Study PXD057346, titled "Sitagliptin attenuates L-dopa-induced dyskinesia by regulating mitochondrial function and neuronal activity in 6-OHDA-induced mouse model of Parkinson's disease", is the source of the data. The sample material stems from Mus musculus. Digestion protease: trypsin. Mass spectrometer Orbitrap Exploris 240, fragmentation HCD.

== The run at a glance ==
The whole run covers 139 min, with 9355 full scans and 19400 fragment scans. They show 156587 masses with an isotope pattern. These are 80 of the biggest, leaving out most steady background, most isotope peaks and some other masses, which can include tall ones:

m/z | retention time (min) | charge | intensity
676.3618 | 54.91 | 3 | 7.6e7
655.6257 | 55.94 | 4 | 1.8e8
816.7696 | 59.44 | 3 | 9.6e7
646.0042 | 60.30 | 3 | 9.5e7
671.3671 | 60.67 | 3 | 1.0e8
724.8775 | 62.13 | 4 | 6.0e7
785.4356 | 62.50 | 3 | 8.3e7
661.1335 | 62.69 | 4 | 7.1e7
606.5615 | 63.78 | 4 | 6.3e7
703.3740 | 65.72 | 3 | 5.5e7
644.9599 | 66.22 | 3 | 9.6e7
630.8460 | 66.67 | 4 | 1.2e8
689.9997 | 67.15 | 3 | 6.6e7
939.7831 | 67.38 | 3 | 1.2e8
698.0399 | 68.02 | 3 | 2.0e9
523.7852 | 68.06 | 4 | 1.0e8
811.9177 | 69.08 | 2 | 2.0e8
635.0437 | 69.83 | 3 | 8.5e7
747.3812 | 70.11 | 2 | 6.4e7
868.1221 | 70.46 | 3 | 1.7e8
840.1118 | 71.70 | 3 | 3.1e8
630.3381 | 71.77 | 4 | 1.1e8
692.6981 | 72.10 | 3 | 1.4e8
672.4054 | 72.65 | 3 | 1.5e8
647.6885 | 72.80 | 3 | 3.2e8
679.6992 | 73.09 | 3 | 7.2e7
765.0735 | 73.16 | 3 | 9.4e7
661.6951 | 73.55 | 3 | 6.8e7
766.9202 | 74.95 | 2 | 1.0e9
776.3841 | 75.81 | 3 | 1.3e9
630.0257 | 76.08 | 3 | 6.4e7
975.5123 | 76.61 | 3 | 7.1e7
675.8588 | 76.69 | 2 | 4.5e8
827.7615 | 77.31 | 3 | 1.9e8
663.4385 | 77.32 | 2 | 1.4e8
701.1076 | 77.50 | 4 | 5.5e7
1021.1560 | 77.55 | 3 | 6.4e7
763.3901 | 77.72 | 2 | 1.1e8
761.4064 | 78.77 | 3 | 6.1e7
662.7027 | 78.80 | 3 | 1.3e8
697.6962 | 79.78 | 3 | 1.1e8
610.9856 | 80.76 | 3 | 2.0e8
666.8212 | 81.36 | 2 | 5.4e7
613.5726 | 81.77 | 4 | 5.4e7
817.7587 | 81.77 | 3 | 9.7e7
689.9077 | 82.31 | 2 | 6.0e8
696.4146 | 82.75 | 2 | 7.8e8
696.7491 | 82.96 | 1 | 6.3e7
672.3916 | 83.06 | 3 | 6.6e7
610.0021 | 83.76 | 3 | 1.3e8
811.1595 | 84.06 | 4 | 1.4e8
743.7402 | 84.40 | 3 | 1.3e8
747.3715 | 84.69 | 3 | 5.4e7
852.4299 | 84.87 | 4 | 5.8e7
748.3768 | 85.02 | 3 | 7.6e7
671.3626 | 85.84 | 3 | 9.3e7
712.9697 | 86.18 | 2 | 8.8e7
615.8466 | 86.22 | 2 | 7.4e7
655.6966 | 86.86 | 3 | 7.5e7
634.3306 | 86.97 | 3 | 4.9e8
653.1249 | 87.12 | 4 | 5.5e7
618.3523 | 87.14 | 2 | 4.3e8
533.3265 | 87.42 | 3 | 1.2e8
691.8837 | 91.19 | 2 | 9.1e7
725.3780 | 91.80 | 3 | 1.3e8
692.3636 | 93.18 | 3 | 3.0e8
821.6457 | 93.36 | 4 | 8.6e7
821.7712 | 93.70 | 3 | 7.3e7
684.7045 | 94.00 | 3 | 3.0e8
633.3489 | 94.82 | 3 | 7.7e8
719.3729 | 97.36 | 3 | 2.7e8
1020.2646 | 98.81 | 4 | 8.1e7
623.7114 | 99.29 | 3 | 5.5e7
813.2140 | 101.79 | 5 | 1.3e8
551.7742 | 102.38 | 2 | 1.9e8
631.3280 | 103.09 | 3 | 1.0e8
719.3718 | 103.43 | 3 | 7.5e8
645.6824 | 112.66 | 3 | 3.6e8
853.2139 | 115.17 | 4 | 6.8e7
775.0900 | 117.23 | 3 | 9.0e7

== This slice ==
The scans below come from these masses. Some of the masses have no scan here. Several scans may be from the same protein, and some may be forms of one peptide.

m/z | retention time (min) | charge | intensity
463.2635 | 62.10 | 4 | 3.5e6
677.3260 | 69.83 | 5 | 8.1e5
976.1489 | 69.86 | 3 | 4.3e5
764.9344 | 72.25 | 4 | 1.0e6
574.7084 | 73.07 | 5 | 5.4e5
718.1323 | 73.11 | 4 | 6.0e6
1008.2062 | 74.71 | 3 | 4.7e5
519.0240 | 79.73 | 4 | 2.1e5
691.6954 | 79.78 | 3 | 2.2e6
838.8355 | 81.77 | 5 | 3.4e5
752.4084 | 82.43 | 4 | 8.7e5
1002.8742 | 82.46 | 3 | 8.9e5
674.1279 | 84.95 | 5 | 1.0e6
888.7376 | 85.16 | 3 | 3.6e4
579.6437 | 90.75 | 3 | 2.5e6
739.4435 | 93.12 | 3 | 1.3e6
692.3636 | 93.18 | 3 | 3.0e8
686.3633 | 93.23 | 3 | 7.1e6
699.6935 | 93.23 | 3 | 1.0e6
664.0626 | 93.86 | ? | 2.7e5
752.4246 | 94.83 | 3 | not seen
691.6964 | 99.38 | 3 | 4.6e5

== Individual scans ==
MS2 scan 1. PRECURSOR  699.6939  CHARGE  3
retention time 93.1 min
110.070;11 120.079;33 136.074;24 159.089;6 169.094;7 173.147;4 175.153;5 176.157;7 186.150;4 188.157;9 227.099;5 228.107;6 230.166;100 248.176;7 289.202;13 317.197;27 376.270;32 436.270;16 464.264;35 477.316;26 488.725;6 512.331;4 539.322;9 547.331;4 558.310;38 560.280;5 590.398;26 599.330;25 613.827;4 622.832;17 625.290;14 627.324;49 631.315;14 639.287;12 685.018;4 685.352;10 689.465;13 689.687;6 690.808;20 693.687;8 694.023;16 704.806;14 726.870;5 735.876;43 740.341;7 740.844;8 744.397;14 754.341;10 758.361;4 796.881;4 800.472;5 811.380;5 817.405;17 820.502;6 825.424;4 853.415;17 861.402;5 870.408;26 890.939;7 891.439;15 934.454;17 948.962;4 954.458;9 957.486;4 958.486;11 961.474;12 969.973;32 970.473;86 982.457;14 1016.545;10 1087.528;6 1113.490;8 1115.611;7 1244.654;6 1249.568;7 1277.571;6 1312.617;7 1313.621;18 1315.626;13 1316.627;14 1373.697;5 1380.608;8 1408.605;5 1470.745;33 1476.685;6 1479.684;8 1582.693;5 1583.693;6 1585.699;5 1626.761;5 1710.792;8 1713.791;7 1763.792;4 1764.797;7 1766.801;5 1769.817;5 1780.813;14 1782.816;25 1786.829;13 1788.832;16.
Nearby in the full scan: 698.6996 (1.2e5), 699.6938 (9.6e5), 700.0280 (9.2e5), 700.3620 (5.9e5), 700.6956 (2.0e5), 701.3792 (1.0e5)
Suggested sequence: no reliable match

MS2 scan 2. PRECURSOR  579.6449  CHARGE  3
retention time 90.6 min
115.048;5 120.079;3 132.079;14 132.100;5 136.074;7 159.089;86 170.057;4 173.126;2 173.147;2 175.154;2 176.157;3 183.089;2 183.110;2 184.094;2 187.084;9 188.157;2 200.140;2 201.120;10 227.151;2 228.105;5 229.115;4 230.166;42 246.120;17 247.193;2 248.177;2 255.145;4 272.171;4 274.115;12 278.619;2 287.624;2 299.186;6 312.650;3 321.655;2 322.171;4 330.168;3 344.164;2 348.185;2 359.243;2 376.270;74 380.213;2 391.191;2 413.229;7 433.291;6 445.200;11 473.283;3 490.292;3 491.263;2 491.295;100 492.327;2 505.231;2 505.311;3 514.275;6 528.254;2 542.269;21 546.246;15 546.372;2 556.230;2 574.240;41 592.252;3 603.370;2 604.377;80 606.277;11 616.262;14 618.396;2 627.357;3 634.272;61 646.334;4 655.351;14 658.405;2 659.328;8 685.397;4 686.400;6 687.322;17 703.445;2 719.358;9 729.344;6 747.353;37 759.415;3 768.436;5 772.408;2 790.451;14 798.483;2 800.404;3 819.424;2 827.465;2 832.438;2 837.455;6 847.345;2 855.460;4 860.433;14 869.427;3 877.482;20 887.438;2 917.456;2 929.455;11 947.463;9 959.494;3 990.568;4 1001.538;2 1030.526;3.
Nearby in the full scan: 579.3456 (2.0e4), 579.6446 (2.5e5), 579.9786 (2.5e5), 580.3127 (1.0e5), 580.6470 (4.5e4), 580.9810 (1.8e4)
Suggested sequence: (tmt)-C(cam)N(deam)EIISWLDK(tmt) (very likely)
Ion assignments:
y1	376.270
y2	491.295
y3	604.377
y4	790.451
y5	877.482
y6	990.568
b2	505.231
b3	634.272
b4	747.353
b5	860.433
b6	947.463
y1-17	359.243
y2-18	473.283
b3-18	616.262
b4-18	729.344
b6-18	929.455
a3	606.277
int IS-28	173.126
int IS-18	183.110
int IS	201.120
int LD	229.115
int SW-28	246.120
int SW	274.115
imm(W)	159.089
whole tag	230.166

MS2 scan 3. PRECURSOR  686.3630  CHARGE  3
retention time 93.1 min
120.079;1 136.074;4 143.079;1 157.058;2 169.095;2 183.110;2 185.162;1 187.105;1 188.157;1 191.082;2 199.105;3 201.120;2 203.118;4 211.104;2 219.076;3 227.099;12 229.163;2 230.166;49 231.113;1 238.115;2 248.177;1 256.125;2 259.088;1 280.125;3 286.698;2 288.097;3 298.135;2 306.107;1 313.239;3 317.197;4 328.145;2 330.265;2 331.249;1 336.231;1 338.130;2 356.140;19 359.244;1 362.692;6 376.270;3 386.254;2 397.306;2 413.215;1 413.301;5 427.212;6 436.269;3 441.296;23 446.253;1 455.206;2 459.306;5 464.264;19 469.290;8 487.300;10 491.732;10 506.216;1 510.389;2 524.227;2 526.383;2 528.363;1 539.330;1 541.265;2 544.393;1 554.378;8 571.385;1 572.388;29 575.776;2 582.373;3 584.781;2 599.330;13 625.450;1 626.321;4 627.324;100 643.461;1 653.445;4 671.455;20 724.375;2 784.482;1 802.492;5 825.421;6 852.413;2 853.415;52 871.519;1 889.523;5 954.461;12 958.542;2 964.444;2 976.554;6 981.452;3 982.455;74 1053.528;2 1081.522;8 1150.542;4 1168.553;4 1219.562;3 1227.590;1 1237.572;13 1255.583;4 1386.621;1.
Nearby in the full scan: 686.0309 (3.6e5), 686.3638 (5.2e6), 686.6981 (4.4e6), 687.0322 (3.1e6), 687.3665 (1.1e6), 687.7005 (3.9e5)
Suggested sequence: (tmt)-SFYPEEVSSMVLT(-h2o)K(tmt) (very likely)
Ion assignments:
y1	376.270
y2	459.306
y3	572.388
y3(2+)	286.698
y4	671.455
y4(2+)	336.231
y5	802.492
y6	889.523
y7	976.554
b1	317.197
b2	464.264
b3	627.324
b4	724.375
b5	853.415
b6	982.455
b7	1081.522
b8	1168.553
b9	1255.583
b10	1386.621
y1-17	359.244
y2-18	441.296
y3-18	554.378
y4-18	653.445
y5-18	784.482
y6-18	871.519
y7-18	958.542
b2-18	446.253
b6-18	964.444
b8-18	1150.542
b9-18	1237.572
a2	436.269
a3	599.330
a5	825.421
a6	954.461
a7	1053.528
a9	1227.590
int VS-18	169.095
int VS	187.105
int SM-28	191.082
int PE-28	199.105
int MV-28	203.118
int SM	219.076
int PE	227.099
int MV	231.113
int EE	259.088
int SSM-18	288.097
int SSM	306.107
int PEE-18	338.130
int PEE	356.140
int PEEV	455.206
imm(F)	120.079
imm(Y)	136.074
whole tag	230.166

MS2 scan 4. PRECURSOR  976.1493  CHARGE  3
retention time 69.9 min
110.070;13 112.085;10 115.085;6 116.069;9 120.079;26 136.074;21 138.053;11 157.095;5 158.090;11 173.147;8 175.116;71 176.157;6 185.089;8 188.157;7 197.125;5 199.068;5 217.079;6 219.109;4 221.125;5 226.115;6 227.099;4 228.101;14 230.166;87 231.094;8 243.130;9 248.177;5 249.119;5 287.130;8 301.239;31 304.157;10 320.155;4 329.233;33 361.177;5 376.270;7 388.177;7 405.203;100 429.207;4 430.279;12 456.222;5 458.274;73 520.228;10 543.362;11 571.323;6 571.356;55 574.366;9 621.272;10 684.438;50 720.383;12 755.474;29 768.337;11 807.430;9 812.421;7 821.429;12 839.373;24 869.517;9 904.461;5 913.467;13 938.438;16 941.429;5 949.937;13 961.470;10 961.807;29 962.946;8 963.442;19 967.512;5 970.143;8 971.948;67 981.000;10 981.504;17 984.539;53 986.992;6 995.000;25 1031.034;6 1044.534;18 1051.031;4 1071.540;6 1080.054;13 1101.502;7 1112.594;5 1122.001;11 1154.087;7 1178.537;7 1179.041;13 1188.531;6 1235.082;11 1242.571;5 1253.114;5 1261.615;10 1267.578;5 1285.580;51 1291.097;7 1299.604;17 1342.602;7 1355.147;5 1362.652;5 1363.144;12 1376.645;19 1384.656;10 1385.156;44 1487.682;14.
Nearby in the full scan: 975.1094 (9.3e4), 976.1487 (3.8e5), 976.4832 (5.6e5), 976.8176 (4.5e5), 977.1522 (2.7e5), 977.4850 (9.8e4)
Suggested sequence: (tmt)-VEIIANDQGNRTTPSYVAFTDTER (near certain)
Ion assignments:
y1	175.116
y2	304.157
y3	405.203
y4	520.228
y5	621.272
y6	768.337
y7	839.373
y8	938.438
y9	1101.502
y10	1188.531
y11	1285.580
y13	1487.682
y17(2+)	971.948
y20(2+)	1122.001
y21(2+)	1178.537
y22(2+)	1235.082
y23(2+)	1299.604
b1	329.233
b2	458.274
b3	571.356
b4	684.438
b5	755.474
b6	869.517
b7	984.539
b8	1112.594
b11(2+)	720.383
b13(2+)	821.429
b15(2+)	913.467
b16(2+)	995.000
b17(2+)	1044.534
b18(2+)	1080.054
b21(2+)	1261.615
y1-17	158.090
y2-17	287.130
y3-17	388.177
y11-18	1267.578
y17-18(2+)	962.946
y17-17(2+)	963.442
y23-17(2+)	1291.097
b7-17	967.512
b13-18(2+)	812.421
b15-18(2+)	904.461
b18-17(2+)	1071.540
b21-17(2+)	1253.114
a1	301.239
a2	430.279
a3	543.362
prec-18(3+)	970.143
int PS-28	157.095
int PS	185.089
int TD-18	199.068
int TD	217.079
int AF	219.109
int FT-28	221.125
int TE	231.094
int EI	243.130
int FT	249.119
int AFT	320.155
int QGNR	456.222
imm(R-17)	112.085
imm(F)	120.079
imm(Y)	136.074
whole tag	230.166
y21(2+) 13C	1179.041

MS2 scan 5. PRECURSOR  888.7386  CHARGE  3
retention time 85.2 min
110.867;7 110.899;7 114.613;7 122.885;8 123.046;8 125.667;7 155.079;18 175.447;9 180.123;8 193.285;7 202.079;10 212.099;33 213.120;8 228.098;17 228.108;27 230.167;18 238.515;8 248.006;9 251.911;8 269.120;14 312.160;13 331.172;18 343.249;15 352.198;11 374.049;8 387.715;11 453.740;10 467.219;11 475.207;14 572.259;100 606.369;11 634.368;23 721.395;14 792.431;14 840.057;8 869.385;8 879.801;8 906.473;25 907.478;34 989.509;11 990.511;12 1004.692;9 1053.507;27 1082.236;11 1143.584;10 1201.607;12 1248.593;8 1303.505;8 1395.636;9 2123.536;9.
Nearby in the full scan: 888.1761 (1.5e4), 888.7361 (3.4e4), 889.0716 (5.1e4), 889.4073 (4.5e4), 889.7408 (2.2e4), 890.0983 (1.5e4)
Suggested sequence: (tmt)-LYQSAGGM(ox)PGGMPGGFPGGGAPPSGGAS (very likely)
Ion assignments:
y6	475.207
y7	572.259
b1	343.249
b3	634.368
b4	721.395
b5	792.431
b7	906.473
b8	1053.507
b12	1395.636
b8-64	989.509
b10-64	1143.584
a3	606.369
int SGG	202.079
int PGG	212.099
int PGGG	269.120
int PPSGGA	467.219
whole tag	230.167
b8-64 13C	990.511

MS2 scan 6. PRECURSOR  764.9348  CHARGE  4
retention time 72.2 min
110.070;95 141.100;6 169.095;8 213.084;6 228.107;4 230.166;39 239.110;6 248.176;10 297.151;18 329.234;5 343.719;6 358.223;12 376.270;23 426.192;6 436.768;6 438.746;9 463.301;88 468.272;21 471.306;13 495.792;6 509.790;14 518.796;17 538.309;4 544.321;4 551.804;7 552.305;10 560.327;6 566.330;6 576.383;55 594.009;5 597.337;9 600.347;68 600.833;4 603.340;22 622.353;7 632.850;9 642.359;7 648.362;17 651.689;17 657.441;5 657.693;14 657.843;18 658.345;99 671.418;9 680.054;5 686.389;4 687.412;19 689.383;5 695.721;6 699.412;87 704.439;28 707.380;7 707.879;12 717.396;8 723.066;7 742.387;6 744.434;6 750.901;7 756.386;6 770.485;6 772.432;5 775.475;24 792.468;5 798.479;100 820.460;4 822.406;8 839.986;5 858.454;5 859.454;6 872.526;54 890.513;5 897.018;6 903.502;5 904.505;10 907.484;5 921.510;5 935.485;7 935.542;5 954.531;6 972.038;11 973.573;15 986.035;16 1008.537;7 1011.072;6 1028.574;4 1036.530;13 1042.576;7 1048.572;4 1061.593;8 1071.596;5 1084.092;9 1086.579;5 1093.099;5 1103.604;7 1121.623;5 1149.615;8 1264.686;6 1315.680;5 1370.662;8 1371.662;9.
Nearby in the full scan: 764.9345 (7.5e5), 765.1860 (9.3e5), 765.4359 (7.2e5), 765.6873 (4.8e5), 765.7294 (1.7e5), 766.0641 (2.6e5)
Suggested sequence: (tmt)-QLEVVHTLDGK(tmt)EYITPAQISK(tmt) (near certain)
Ion assignments:
y1	376.270
y2	463.301
y3	576.383
y4	704.439
y5	775.475
y6	872.526
y6(2+)	436.768
y7	973.573
y12(2+)	897.018
y13(2+)	954.531
y14(2+)	1011.072
y15(2+)	1061.593
b1	358.223
b2	471.306
b3	600.347
b4	699.412
b5	798.479
b6	935.542
b6(2+)	468.272
b7(2+)	518.796
b9	1264.686
b9(2+)	632.850
b11(2+)	839.986
b11(3+)	560.327
b12(2+)	904.505
b12(3+)	603.340
b13(2+)	986.035
b13(3+)	657.693
b14(2+)	1042.576
b15(2+)	1093.099
y4-17	687.412
y4-18(2+)	343.719
b7-18(2+)	509.790
b8-18(2+)	566.330
b15-18(2+)	1084.092
a4	671.418
a5	770.485
int PA-28	141.100
int PA	169.095
int HT	239.110
int PAQ	297.151
int GK(tmt)E	544.321
int GK(tmt)EY	707.380
imm(H)	110.070
whole tag	230.166

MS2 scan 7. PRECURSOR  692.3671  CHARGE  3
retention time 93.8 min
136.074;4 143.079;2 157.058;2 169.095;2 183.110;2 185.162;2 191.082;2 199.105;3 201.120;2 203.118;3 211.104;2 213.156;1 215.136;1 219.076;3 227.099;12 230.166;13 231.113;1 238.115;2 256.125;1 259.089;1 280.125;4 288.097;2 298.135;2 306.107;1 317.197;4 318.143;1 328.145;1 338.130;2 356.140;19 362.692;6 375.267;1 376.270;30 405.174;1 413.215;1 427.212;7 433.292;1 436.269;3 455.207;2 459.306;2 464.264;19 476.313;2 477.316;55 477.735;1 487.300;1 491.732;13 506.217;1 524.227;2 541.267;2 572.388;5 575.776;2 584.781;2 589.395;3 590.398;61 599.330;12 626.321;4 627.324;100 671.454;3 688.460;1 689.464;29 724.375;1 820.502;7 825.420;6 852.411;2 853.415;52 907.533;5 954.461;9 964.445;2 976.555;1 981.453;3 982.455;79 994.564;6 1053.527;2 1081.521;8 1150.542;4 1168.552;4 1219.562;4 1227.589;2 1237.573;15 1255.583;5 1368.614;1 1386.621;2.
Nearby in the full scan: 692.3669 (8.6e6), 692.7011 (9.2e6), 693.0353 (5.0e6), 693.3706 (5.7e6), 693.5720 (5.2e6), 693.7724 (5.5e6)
Relative to scan 3, the neutral mass is about 18.01 Da heavier. Recurring here: scan 3's b4, b5, b6, b7, b8, b9, b10 and y1. Shifted by that mass: that scan's y2 to 477.316, y3 to 590.398, y4 to 689.464, y5 to 820.502, y6 to 907.533.
Suggested sequence: (tmt)-SFYPEEVSSMVLTK(tmt) (near certain)
Ion assignments:
y1	376.270
y2	477.316
y3	590.398
y4	689.464
y5	820.502
y6	907.533
y7	994.564
b1	317.197
b2	464.264
b3	627.324
b4	724.375
b5	853.415
b6	982.455
b7	1081.521
b8	1168.552
b9	1255.583
b10	1386.621
y2-18	459.306
y3-18	572.388
y4-18	671.454
y7-18	976.555
b6-18	964.445
b8-18	1150.542
b9-18	1237.573
b10-18	1368.614
a2	436.269
a3	599.330
a5	825.420
a6	954.461
a7	1053.527
a9	1227.589
int VL-28	185.162
int SM-28	191.082
int PE-28	199.105
int MV-28	203.118
int VL	213.156
int LT	215.136
int SM	219.076
int PE	227.099
int MV	231.113
int EE	259.089
int SSM-18	288.097
int SSM	306.107
int SMV	318.143
int PEE-18	338.130
int PEE	356.140
int VSSM	405.174
int PEEV	455.207
imm(Y)	136.074
whole tag	230.166

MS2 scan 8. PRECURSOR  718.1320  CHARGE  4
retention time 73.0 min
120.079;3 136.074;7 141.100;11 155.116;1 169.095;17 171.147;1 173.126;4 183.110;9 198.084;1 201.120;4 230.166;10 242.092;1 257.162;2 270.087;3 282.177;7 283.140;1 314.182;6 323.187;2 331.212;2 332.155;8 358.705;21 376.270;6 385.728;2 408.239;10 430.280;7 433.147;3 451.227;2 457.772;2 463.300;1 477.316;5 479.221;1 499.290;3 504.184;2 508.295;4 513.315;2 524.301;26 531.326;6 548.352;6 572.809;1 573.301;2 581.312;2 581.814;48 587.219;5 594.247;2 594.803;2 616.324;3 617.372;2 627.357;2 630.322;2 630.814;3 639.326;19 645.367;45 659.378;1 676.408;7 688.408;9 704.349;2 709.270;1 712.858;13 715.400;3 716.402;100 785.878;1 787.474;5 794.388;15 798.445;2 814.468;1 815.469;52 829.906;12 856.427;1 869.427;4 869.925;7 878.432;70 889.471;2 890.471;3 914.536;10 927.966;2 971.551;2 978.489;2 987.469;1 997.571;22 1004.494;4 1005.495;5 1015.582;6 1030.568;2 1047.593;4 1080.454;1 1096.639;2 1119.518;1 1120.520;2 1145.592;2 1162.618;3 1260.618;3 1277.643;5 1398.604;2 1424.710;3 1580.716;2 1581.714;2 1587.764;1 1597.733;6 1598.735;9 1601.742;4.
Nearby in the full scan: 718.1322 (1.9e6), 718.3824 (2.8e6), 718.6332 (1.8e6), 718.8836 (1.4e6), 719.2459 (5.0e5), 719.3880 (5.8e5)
Suggested sequence: (tmt)-TVTNAVVTVPAYFN(deam)DSQRQATK(tmt) (near certain)
Ion assignments:
y1	376.270
y2	477.316
y3	548.352
y4	676.408
y7	1047.593
y7(2+)	524.301
y8	1162.618
y8(2+)	581.814
y9	1277.643
y9(2+)	639.326
y10	1424.710
y10(2+)	712.858
y11	1587.764
y11(2+)	794.388
y12(2+)	829.906
y13(2+)	878.432
y14(2+)	927.966
y15(2+)	978.489
b1	331.212
b2	430.280
b3	531.326
b4	645.367
b5	716.402
b6	815.469
b7	914.536
b8	1015.582
y4-17	659.378
y7-17	1030.568
y8-17	1145.592
y8-18(2+)	572.809
y8-17(2+)	573.301
y9-17	1260.618
y9-18(2+)	630.322
y9-17(2+)	630.814
y10-17(2+)	704.349
y11-17(2+)	785.878
y13-18(2+)	869.427
y13-17(2+)	869.925
b3-18	513.315
b4-18	627.357
b6-17	798.445
b8-18	997.571
b9-18	1096.639
a4	617.372
a5	688.408
a6	787.474
int PA-28	141.100
int PA	169.095
int VT-28	173.126
int VT-18	183.110
int VT	201.120
int PAY	332.155
int PAYF	479.221
int PAYFN(deam)	594.247
int PAYFN(deam)D	709.270
imm(F)	120.079
imm(Y)	136.074
whole tag	230.166

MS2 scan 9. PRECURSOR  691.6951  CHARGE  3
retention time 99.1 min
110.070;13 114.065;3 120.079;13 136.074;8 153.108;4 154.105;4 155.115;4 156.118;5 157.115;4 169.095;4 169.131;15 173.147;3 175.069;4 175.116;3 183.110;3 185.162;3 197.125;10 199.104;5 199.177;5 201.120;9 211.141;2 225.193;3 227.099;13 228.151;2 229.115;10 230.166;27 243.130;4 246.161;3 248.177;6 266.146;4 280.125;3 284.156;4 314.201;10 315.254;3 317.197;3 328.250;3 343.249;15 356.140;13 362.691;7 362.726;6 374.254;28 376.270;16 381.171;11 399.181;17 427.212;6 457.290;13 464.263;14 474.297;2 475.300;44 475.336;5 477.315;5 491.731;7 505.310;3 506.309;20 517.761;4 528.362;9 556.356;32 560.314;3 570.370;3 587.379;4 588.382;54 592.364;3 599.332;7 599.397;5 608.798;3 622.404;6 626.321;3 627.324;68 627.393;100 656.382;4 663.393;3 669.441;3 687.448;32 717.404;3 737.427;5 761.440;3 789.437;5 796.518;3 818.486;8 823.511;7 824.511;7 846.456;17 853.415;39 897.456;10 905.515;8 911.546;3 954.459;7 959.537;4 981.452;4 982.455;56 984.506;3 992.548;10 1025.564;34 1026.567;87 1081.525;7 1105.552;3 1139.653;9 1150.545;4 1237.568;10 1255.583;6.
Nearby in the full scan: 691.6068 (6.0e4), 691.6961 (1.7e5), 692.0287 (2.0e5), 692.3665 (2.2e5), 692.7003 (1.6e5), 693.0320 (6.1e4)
Suggested sequence: (tmt)-SFYPEEVSSM(ox)VLT(-h2o)K(tmt) (long shot) / (tmt)-SFYPEEVSS(-h2o)M(ox)VLTK(tmt) (long shot) / (tmt)-SFYPEEVS(-h2o)SM(ox)VLTK(tmt) (long shot)
The fragments leave the site open.
Ion assignments, taking the likeliest candidate:
y1	376.270
y5	818.486
y6	905.515
y7	992.548
b1	317.197
b2	464.263
b3	627.324
b5	853.415
b6	982.455
b7	1081.525
b9	1255.583
b8-18	1150.545
b9-18	1237.568
a3	599.332
a6	954.459
int PEE	356.140
imm(F)	120.079
imm(Y)	136.074
whole tag	230.166

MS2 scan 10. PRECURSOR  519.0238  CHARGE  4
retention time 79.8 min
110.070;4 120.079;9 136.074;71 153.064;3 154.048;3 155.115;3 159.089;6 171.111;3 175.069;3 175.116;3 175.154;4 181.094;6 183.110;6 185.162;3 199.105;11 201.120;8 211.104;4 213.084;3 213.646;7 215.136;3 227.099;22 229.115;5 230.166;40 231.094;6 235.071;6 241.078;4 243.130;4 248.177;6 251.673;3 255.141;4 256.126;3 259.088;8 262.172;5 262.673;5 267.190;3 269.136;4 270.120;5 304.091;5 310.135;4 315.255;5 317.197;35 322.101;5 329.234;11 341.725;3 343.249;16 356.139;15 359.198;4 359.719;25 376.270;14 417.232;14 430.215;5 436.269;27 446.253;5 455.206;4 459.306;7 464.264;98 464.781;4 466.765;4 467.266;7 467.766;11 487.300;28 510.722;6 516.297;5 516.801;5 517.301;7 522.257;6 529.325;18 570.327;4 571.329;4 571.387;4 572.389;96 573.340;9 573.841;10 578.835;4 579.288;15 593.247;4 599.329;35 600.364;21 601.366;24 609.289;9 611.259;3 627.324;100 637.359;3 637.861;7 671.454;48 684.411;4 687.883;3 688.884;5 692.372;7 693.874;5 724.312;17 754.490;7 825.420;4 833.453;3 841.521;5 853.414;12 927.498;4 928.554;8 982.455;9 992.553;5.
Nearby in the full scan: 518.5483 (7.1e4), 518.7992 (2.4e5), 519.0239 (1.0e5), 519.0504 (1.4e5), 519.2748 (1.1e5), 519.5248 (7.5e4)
Against scan 3, the neutral mass is about 16.00 Da heavier. Shared peaks include that scan's b2, b3, b5, b6, y1, y2, y3 and y4. Moved by the same mass: scan 3's y7 to 992.553.
Suggested sequence: (tmt)-SFYPEEVSSM(ox)VLT(-h2o)K(tmt) (very likely)
Ion assignments:
y1	376.270
y2	459.306
y3	572.389
y4	671.454
y7	992.553
b1	317.197
b2	464.264
b3	627.324
b5	853.414
b6	982.455
y5-64	754.490
y6-64	841.521
y7-64	928.554
b2-18	446.253
a2	436.269
a3	599.329
a5	825.420
int SS	175.069
int PE-28	199.105
int EV-28	201.120
int EV-18	211.104
int PE	227.099
int EV	229.115
int EE-28	231.094
int SM(ox)	235.071
int EE-18	241.078
int EE	259.088
int SSM(ox)-18	304.091
int SSM(ox)	322.101
int PEE	356.139
int PEEV	455.206
imm(F)	120.079
imm(Y)	136.074
whole tag	230.166

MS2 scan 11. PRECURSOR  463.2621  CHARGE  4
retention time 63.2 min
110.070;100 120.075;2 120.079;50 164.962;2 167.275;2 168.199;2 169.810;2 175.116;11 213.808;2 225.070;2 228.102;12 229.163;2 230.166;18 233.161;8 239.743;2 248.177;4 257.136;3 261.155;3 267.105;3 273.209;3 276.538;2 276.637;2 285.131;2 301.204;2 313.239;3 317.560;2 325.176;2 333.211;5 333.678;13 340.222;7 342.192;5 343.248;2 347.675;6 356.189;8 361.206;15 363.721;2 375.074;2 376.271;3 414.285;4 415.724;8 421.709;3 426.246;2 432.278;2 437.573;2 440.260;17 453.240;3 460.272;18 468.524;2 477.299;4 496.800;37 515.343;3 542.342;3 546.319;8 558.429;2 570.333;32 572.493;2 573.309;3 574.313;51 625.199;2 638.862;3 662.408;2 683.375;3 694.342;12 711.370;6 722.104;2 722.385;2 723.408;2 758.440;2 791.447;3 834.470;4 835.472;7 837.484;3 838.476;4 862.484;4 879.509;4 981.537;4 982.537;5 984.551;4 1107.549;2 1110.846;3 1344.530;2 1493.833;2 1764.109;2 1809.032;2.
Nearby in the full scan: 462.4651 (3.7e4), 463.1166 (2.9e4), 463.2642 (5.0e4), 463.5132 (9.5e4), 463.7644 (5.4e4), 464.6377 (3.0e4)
Suggested sequence: (tmt)-MVNHFIAEFK(tmt)R (near certain)
Ion assignments:
y1	175.116
y3(2+)	340.222
y5	879.509
y5(2+)	440.260
y6(2+)	496.800
y7(2+)	570.333
y8(2+)	638.862
y8(3+)	426.246
b1	361.206
b2	460.272
b3	574.313
b4	711.370
b4(2+)	356.189
y2-17	515.343
y3-17	662.408
y4-17	791.447
y5-17	862.484
b4-17	694.342
b4-17(2+)	347.675
a1	333.211
a2	432.278
a3	546.319
a4	683.375
int FI-28	233.161
int HF-28	257.136
int FI	261.155
int HF	285.131
imm(H)	110.070
imm(F)	120.079
whole tag	230.166

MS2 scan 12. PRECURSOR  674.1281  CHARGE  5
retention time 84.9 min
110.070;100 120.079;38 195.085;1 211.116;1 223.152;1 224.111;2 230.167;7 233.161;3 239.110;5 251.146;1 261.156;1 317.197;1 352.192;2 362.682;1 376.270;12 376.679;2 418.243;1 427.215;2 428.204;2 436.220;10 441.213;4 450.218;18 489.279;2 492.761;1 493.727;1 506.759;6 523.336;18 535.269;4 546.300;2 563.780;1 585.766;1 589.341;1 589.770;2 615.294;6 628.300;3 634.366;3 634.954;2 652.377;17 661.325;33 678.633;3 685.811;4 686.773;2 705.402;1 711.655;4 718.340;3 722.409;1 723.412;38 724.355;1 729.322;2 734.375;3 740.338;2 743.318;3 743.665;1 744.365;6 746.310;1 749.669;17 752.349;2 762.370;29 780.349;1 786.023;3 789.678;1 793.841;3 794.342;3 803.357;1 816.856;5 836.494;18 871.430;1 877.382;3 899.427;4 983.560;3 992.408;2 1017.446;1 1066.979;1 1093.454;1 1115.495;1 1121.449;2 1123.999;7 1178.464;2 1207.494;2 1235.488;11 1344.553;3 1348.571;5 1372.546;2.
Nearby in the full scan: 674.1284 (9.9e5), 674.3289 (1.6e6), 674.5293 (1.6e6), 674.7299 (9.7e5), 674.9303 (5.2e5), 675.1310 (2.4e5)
Suggested sequence: (tmt)-STAGDTHLGGEDFDNRMVNHFIAEFK(tmt) (near certain)
Ion assignments:
y1	376.270
y2	523.336
y3	652.377
y4	723.412
y5	836.494
y6	983.560
b1	317.197
b2	418.243
b3	489.279
b4	546.300
b5	661.325
b6	762.370
b7	899.427
b7(2+)	450.218
b8(2+)	506.759
b9(2+)	535.269
b10(2+)	563.780
b11(2+)	628.300
b12(2+)	685.811
b14(2+)	816.856
b16(3+)	634.954
b17(2+)	1017.446
b17(3+)	678.633
b18(2+)	1066.979
b18(3+)	711.655
b19(2+)	1123.999
b19(3+)	749.669
y3-18	634.366
y4-18	705.402
b6-18	744.365
b7-18(2+)	441.213
b19-17(2+)	1115.495
a6	734.375
a7	871.430
int TH-28	211.116
int HL-28	223.152
int FI-28	233.161
int TH	239.110
int HL	251.146
int FI	261.156
int THL	352.192
imm(H)	110.070
imm(F)	120.079
whole tag	230.167

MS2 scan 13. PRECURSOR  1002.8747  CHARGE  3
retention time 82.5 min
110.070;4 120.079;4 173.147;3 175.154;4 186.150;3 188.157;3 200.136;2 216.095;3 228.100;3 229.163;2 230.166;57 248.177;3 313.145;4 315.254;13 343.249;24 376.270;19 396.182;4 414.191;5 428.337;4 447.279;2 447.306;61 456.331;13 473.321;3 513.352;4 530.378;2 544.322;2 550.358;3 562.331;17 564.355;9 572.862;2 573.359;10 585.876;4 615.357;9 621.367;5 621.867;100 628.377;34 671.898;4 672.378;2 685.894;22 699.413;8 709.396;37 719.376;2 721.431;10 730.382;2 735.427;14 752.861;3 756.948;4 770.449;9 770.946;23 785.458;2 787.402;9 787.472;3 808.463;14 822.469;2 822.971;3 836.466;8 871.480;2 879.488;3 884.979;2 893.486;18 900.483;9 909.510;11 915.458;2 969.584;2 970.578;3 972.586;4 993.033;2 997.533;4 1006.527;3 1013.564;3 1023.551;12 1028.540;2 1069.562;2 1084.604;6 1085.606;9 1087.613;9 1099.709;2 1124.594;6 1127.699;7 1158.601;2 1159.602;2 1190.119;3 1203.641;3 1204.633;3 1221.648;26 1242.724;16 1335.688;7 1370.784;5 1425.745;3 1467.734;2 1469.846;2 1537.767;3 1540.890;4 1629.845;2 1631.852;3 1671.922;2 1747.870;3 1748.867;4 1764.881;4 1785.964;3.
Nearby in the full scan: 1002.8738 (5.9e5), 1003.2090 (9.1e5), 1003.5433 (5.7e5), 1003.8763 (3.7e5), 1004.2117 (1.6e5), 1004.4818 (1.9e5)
Suggested sequence: (tmt)-LIGDAAK(tmt)N(deam)QVAMNPTNTVFDAK(tmt) (near certain)
Ion assignments:
y1	376.270
y2	447.306
y3	562.331
y4	709.396
y5	808.463
y6	909.510
y7	1023.551
y8	1124.594
y9	1221.648
y10	1335.688
y12	1537.767
y14	1764.881
y18(2+)	1190.119
b1	343.249
b2	456.331
b3	513.352
b4	628.377
b5	699.413
b6	770.449
b7	1127.699
b7(2+)	564.355
b8	1242.724
b8(2+)	621.867
b9	1370.784
b9(2+)	685.894
b10	1469.846
b10(2+)	735.427
b11	1540.890
b11(2+)	770.946
b12	1671.922
b12(2+)	836.466
b13	1785.964
b13(2+)	893.486
y3-18	544.322
y7-17	1006.527
y9-18	1203.641
y9-17	1204.633
y14-17	1747.870
b13-17(2+)	884.979
a1	315.254
a2	428.337
a7	1099.709
int TN	216.095
int NPT	313.145
int N(deam)QVA	414.191
int DAAK(tmt)	615.357
int AK(tmt)N(deam)Q	672.378
imm(F)	120.079
whole tag	230.166
y14-17 13C	1748.867

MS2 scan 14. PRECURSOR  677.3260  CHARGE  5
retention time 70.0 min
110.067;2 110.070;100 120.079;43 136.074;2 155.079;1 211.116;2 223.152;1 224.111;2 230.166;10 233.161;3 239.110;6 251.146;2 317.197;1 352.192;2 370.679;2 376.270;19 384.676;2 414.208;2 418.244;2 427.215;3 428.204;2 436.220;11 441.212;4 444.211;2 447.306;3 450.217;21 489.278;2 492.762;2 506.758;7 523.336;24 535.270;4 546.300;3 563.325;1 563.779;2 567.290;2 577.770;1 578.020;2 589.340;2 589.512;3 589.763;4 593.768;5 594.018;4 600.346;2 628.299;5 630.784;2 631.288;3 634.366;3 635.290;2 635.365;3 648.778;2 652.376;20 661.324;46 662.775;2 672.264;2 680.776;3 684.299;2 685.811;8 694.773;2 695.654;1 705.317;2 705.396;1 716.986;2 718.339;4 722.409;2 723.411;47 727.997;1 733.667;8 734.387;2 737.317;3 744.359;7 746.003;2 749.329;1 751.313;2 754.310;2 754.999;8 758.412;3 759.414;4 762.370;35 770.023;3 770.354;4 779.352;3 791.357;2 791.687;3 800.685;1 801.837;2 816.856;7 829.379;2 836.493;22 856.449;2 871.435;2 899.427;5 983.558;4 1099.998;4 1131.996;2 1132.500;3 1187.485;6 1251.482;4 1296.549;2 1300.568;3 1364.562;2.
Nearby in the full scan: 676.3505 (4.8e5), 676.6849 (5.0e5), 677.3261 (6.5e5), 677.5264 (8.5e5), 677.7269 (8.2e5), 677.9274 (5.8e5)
Compared with scan 12, the neutral mass is about 15.99 Da heavier. Shared peaks include scan 12's b12(2+), b14(2+), y1, y2, y3, y4, y5 and y6. Moved by the same mass, divided by the ion's charge: scan 12's b18(3+) to 716.986, b19(2+) to 1131.996, b19(3+) to 754.999.
Suggested sequence: (tmt)-STAGDTHLGGEDFDNRM(ox)VNHFIAEFK(tmt) (near certain)
Ion assignments:
y1	376.270
y2	523.336
y3	652.376
y4	723.411
y5	836.493
y6	983.558
b1	317.197
b2	418.244
b3	489.278
b4	546.300
b5	661.324
b6	762.370
b7	899.427
b7(2+)	450.217
b8(2+)	506.758
b9(2+)	535.270
b10(2+)	563.779
b11(2+)	628.299
b12(2+)	685.811
b14(2+)	816.856
b18(3+)	716.986
b19(2+)	1131.996
b19(3+)	754.999
b20(3+)	800.685
y3-18	634.366
y4-18	705.396
b6-18	744.359
b7-18(2+)	441.212
a7	871.435
int TH-28	211.116
int HL-28	223.152
int TH	239.110
int HL	251.146
int THL	352.192
imm(H)	110.070
imm(F)	120.079
whole tag	230.166
b19(2+) 13C	1132.500

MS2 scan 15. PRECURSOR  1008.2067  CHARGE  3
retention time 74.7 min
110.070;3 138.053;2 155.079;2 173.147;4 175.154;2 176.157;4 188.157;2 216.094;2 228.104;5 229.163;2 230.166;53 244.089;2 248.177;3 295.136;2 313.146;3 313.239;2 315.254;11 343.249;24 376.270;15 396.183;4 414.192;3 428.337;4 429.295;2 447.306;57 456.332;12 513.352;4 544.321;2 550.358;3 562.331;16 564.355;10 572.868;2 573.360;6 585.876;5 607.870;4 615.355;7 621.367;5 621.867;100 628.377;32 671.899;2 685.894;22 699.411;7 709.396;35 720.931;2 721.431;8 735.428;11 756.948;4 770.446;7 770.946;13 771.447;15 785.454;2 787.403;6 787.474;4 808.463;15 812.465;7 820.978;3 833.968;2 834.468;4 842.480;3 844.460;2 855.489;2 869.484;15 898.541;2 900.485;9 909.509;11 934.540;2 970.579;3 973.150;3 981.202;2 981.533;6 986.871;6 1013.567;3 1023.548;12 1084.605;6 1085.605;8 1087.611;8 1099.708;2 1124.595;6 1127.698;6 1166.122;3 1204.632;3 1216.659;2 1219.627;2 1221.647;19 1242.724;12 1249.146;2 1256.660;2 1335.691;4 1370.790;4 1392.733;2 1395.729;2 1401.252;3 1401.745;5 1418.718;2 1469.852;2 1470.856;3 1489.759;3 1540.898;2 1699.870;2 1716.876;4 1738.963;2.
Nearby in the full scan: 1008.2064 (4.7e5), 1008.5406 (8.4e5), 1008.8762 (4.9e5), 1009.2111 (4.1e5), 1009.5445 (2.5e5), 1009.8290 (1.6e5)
Compared with scan 13, this peptide measures about 16.00 Da heavier. Shared peaks include scan 13's y3, y4, y5, y6, y7, y8, y9 and y10. Moved by the same mass, divided by the ion's charge: that scan's b12(2+) to 844.460.
Suggested sequence: (tmt)-LIGDAAK(tmt)N(deam)QVAM(ox)NPTNTVFDAK(tmt) (near certain)
Ion assignments:
y1	376.270
y2	447.306
y3	562.331
y4	709.396
y5	808.463
y6	909.509
y7	1023.548
y8	1124.595
y9	1221.647
y10	1335.691
b1	343.249
b2	456.332
b3	513.352
b4	628.377
b5	699.411
b6	770.446
b7	1127.698
b7(2+)	564.355
b8	1242.724
b8(2+)	621.867
b9	1370.790
b9(2+)	685.894
b10	1469.852
b10(2+)	735.428
b11	1540.898
b11(2+)	770.946
b12(2+)	844.460
y2-18	429.295
y3-18	544.321
y9-17	1204.632
y11-64	1418.718
y12-64	1489.759
y14-64	1716.876
a1	315.254
a2	428.337
a7	1099.708
prec-64(3+)	986.871
int TN	216.094
int N(deam)Q	244.089
int NPT-18	295.136
int NPT	313.146
int N(deam)QVA	414.192
int DAAK(tmt)	615.355
whole tag	230.166
b11(2+) 13C	771.447
b10 13C	1470.856

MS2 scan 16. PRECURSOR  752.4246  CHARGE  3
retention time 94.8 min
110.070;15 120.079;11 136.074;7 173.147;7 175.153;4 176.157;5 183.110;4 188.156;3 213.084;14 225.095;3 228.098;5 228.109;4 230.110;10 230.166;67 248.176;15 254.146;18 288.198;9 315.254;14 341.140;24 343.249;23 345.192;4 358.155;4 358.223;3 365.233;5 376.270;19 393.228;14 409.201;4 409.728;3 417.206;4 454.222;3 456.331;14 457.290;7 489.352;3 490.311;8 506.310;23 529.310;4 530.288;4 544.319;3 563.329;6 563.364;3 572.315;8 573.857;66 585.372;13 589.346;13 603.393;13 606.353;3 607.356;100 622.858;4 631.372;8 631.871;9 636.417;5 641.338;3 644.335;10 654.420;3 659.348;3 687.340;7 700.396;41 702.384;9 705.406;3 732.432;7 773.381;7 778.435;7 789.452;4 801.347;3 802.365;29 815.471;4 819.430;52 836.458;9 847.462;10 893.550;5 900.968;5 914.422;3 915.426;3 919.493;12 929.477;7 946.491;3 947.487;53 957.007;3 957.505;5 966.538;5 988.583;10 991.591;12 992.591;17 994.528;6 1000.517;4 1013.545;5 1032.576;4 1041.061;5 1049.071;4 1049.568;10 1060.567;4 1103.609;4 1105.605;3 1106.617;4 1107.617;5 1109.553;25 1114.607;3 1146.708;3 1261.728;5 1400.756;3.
Suggested sequence: (tmt)-LLQ(deam)DFFN(deam)GK(tmt)ELNK(tmt) (near certain)
Ion assignments:
y1	376.270
y2	490.311
y3	603.393
y4	732.432
y6	1146.708
y6(2+)	573.857
y7	1261.728
y7(2+)	631.372
y9(2+)	778.435
y12(2+)	957.007
b1	343.249
b2	456.331
b3	585.372
b4	700.396
b5	847.462
b6	994.528
b7	1109.553
y7-17(2+)	622.858
a1	315.254
a6	966.538
int LQ(deam)D	358.155
int GK(tmt)E	544.319
int N(deam)GK(tmt)E	659.348
imm(F)	120.079
whole tag	230.166
y7(2+) 13C	631.871
y12(2+) 13C	957.505

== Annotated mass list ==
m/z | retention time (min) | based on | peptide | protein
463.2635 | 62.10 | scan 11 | (tmt)-MVNHFIAEFK(tmt)R | Hspa8
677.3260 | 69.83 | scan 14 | (tmt)-STAGDTHLGGEDFDNRM(ox)VNHFIAEFK(tmt) | Hspa8
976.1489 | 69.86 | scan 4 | (tmt)-VEIIANDQGNRTTPSYVAFTDTER | Hspa8 (or a close relative)
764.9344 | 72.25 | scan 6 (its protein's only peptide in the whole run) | (tmt)-QLEVVHTLDGK(tmt)EYITPAQISK(tmt) | Ufl1 (rests on one peptide)
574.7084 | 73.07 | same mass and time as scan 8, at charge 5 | (tmt)-TVTNAVVTVPAYFN(deam)DSQRQATK(tmt) | Hspa8
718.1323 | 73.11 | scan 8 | (tmt)-TVTNAVVTVPAYFN(deam)DSQRQATK(tmt) | Hspa8
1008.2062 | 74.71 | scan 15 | (tmt)-LIGDAAK(tmt)N(deam)QVAM(ox)NPTNTVFDAK(tmt) | Hspa8
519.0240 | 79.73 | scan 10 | (tmt)-SFYPEEVSSM(ox)VLT(-h2o)K(tmt) | Hspa8
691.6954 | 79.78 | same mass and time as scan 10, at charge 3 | (tmt)-SFYPEEVSSM(ox)VLT(-h2o)K(tmt) | Hspa8
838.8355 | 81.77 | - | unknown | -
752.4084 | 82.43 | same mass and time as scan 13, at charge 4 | (tmt)-LIGDAAK(tmt)N(deam)QVAMNPTNTVFDAK(tmt) | Hspa8
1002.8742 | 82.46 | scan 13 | (tmt)-LIGDAAK(tmt)N(deam)QVAMNPTNTVFDAK(tmt) | Hspa8
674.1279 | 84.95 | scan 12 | (tmt)-STAGDTHLGGEDFDNRMVNHFIAEFK(tmt) | Hspa8
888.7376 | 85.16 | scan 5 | (tmt)-LYQSAGGM(ox)PGGMPGGFPGGGAPPSGGAS | Hspa8
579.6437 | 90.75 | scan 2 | (tmt)-C(cam)N(deam)EIISWLDK(tmt) | Hspa8
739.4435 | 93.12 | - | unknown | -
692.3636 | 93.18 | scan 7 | (tmt)-SFYPEEVSSMVLTK(tmt) | Hspa8
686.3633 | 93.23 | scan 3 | (tmt)-SFYPEEVSSMVLT(-h2o)K(tmt) | Hspa8
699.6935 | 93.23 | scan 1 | unknown | -
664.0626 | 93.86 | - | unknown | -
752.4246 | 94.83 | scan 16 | (tmt)-LLQ(deam)DFFN(deam)GK(tmt)ELNK(tmt) | Hspa8 (or a close relative)
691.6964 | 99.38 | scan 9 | (tmt)-SFYPEEVSSM(ox)VLT(-h2o)K(tmt) (only a guess) | Hspa8, if the peptide is right

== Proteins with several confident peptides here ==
- Scans 2, 3, 4, 5, 7, 8, 10, 11, 12, 13, 14, 15 and 16: 9 peptides of Heat shock cognate 71 kDa protein (Hspa8, P63017). These scans cover residues 26-71, 113-126, 138-159, 221-247, 349-361, 574-583 and 610-637 of its 646 residues. 2 of the peptides could also come from a close relative. Scan 9 may belong here too.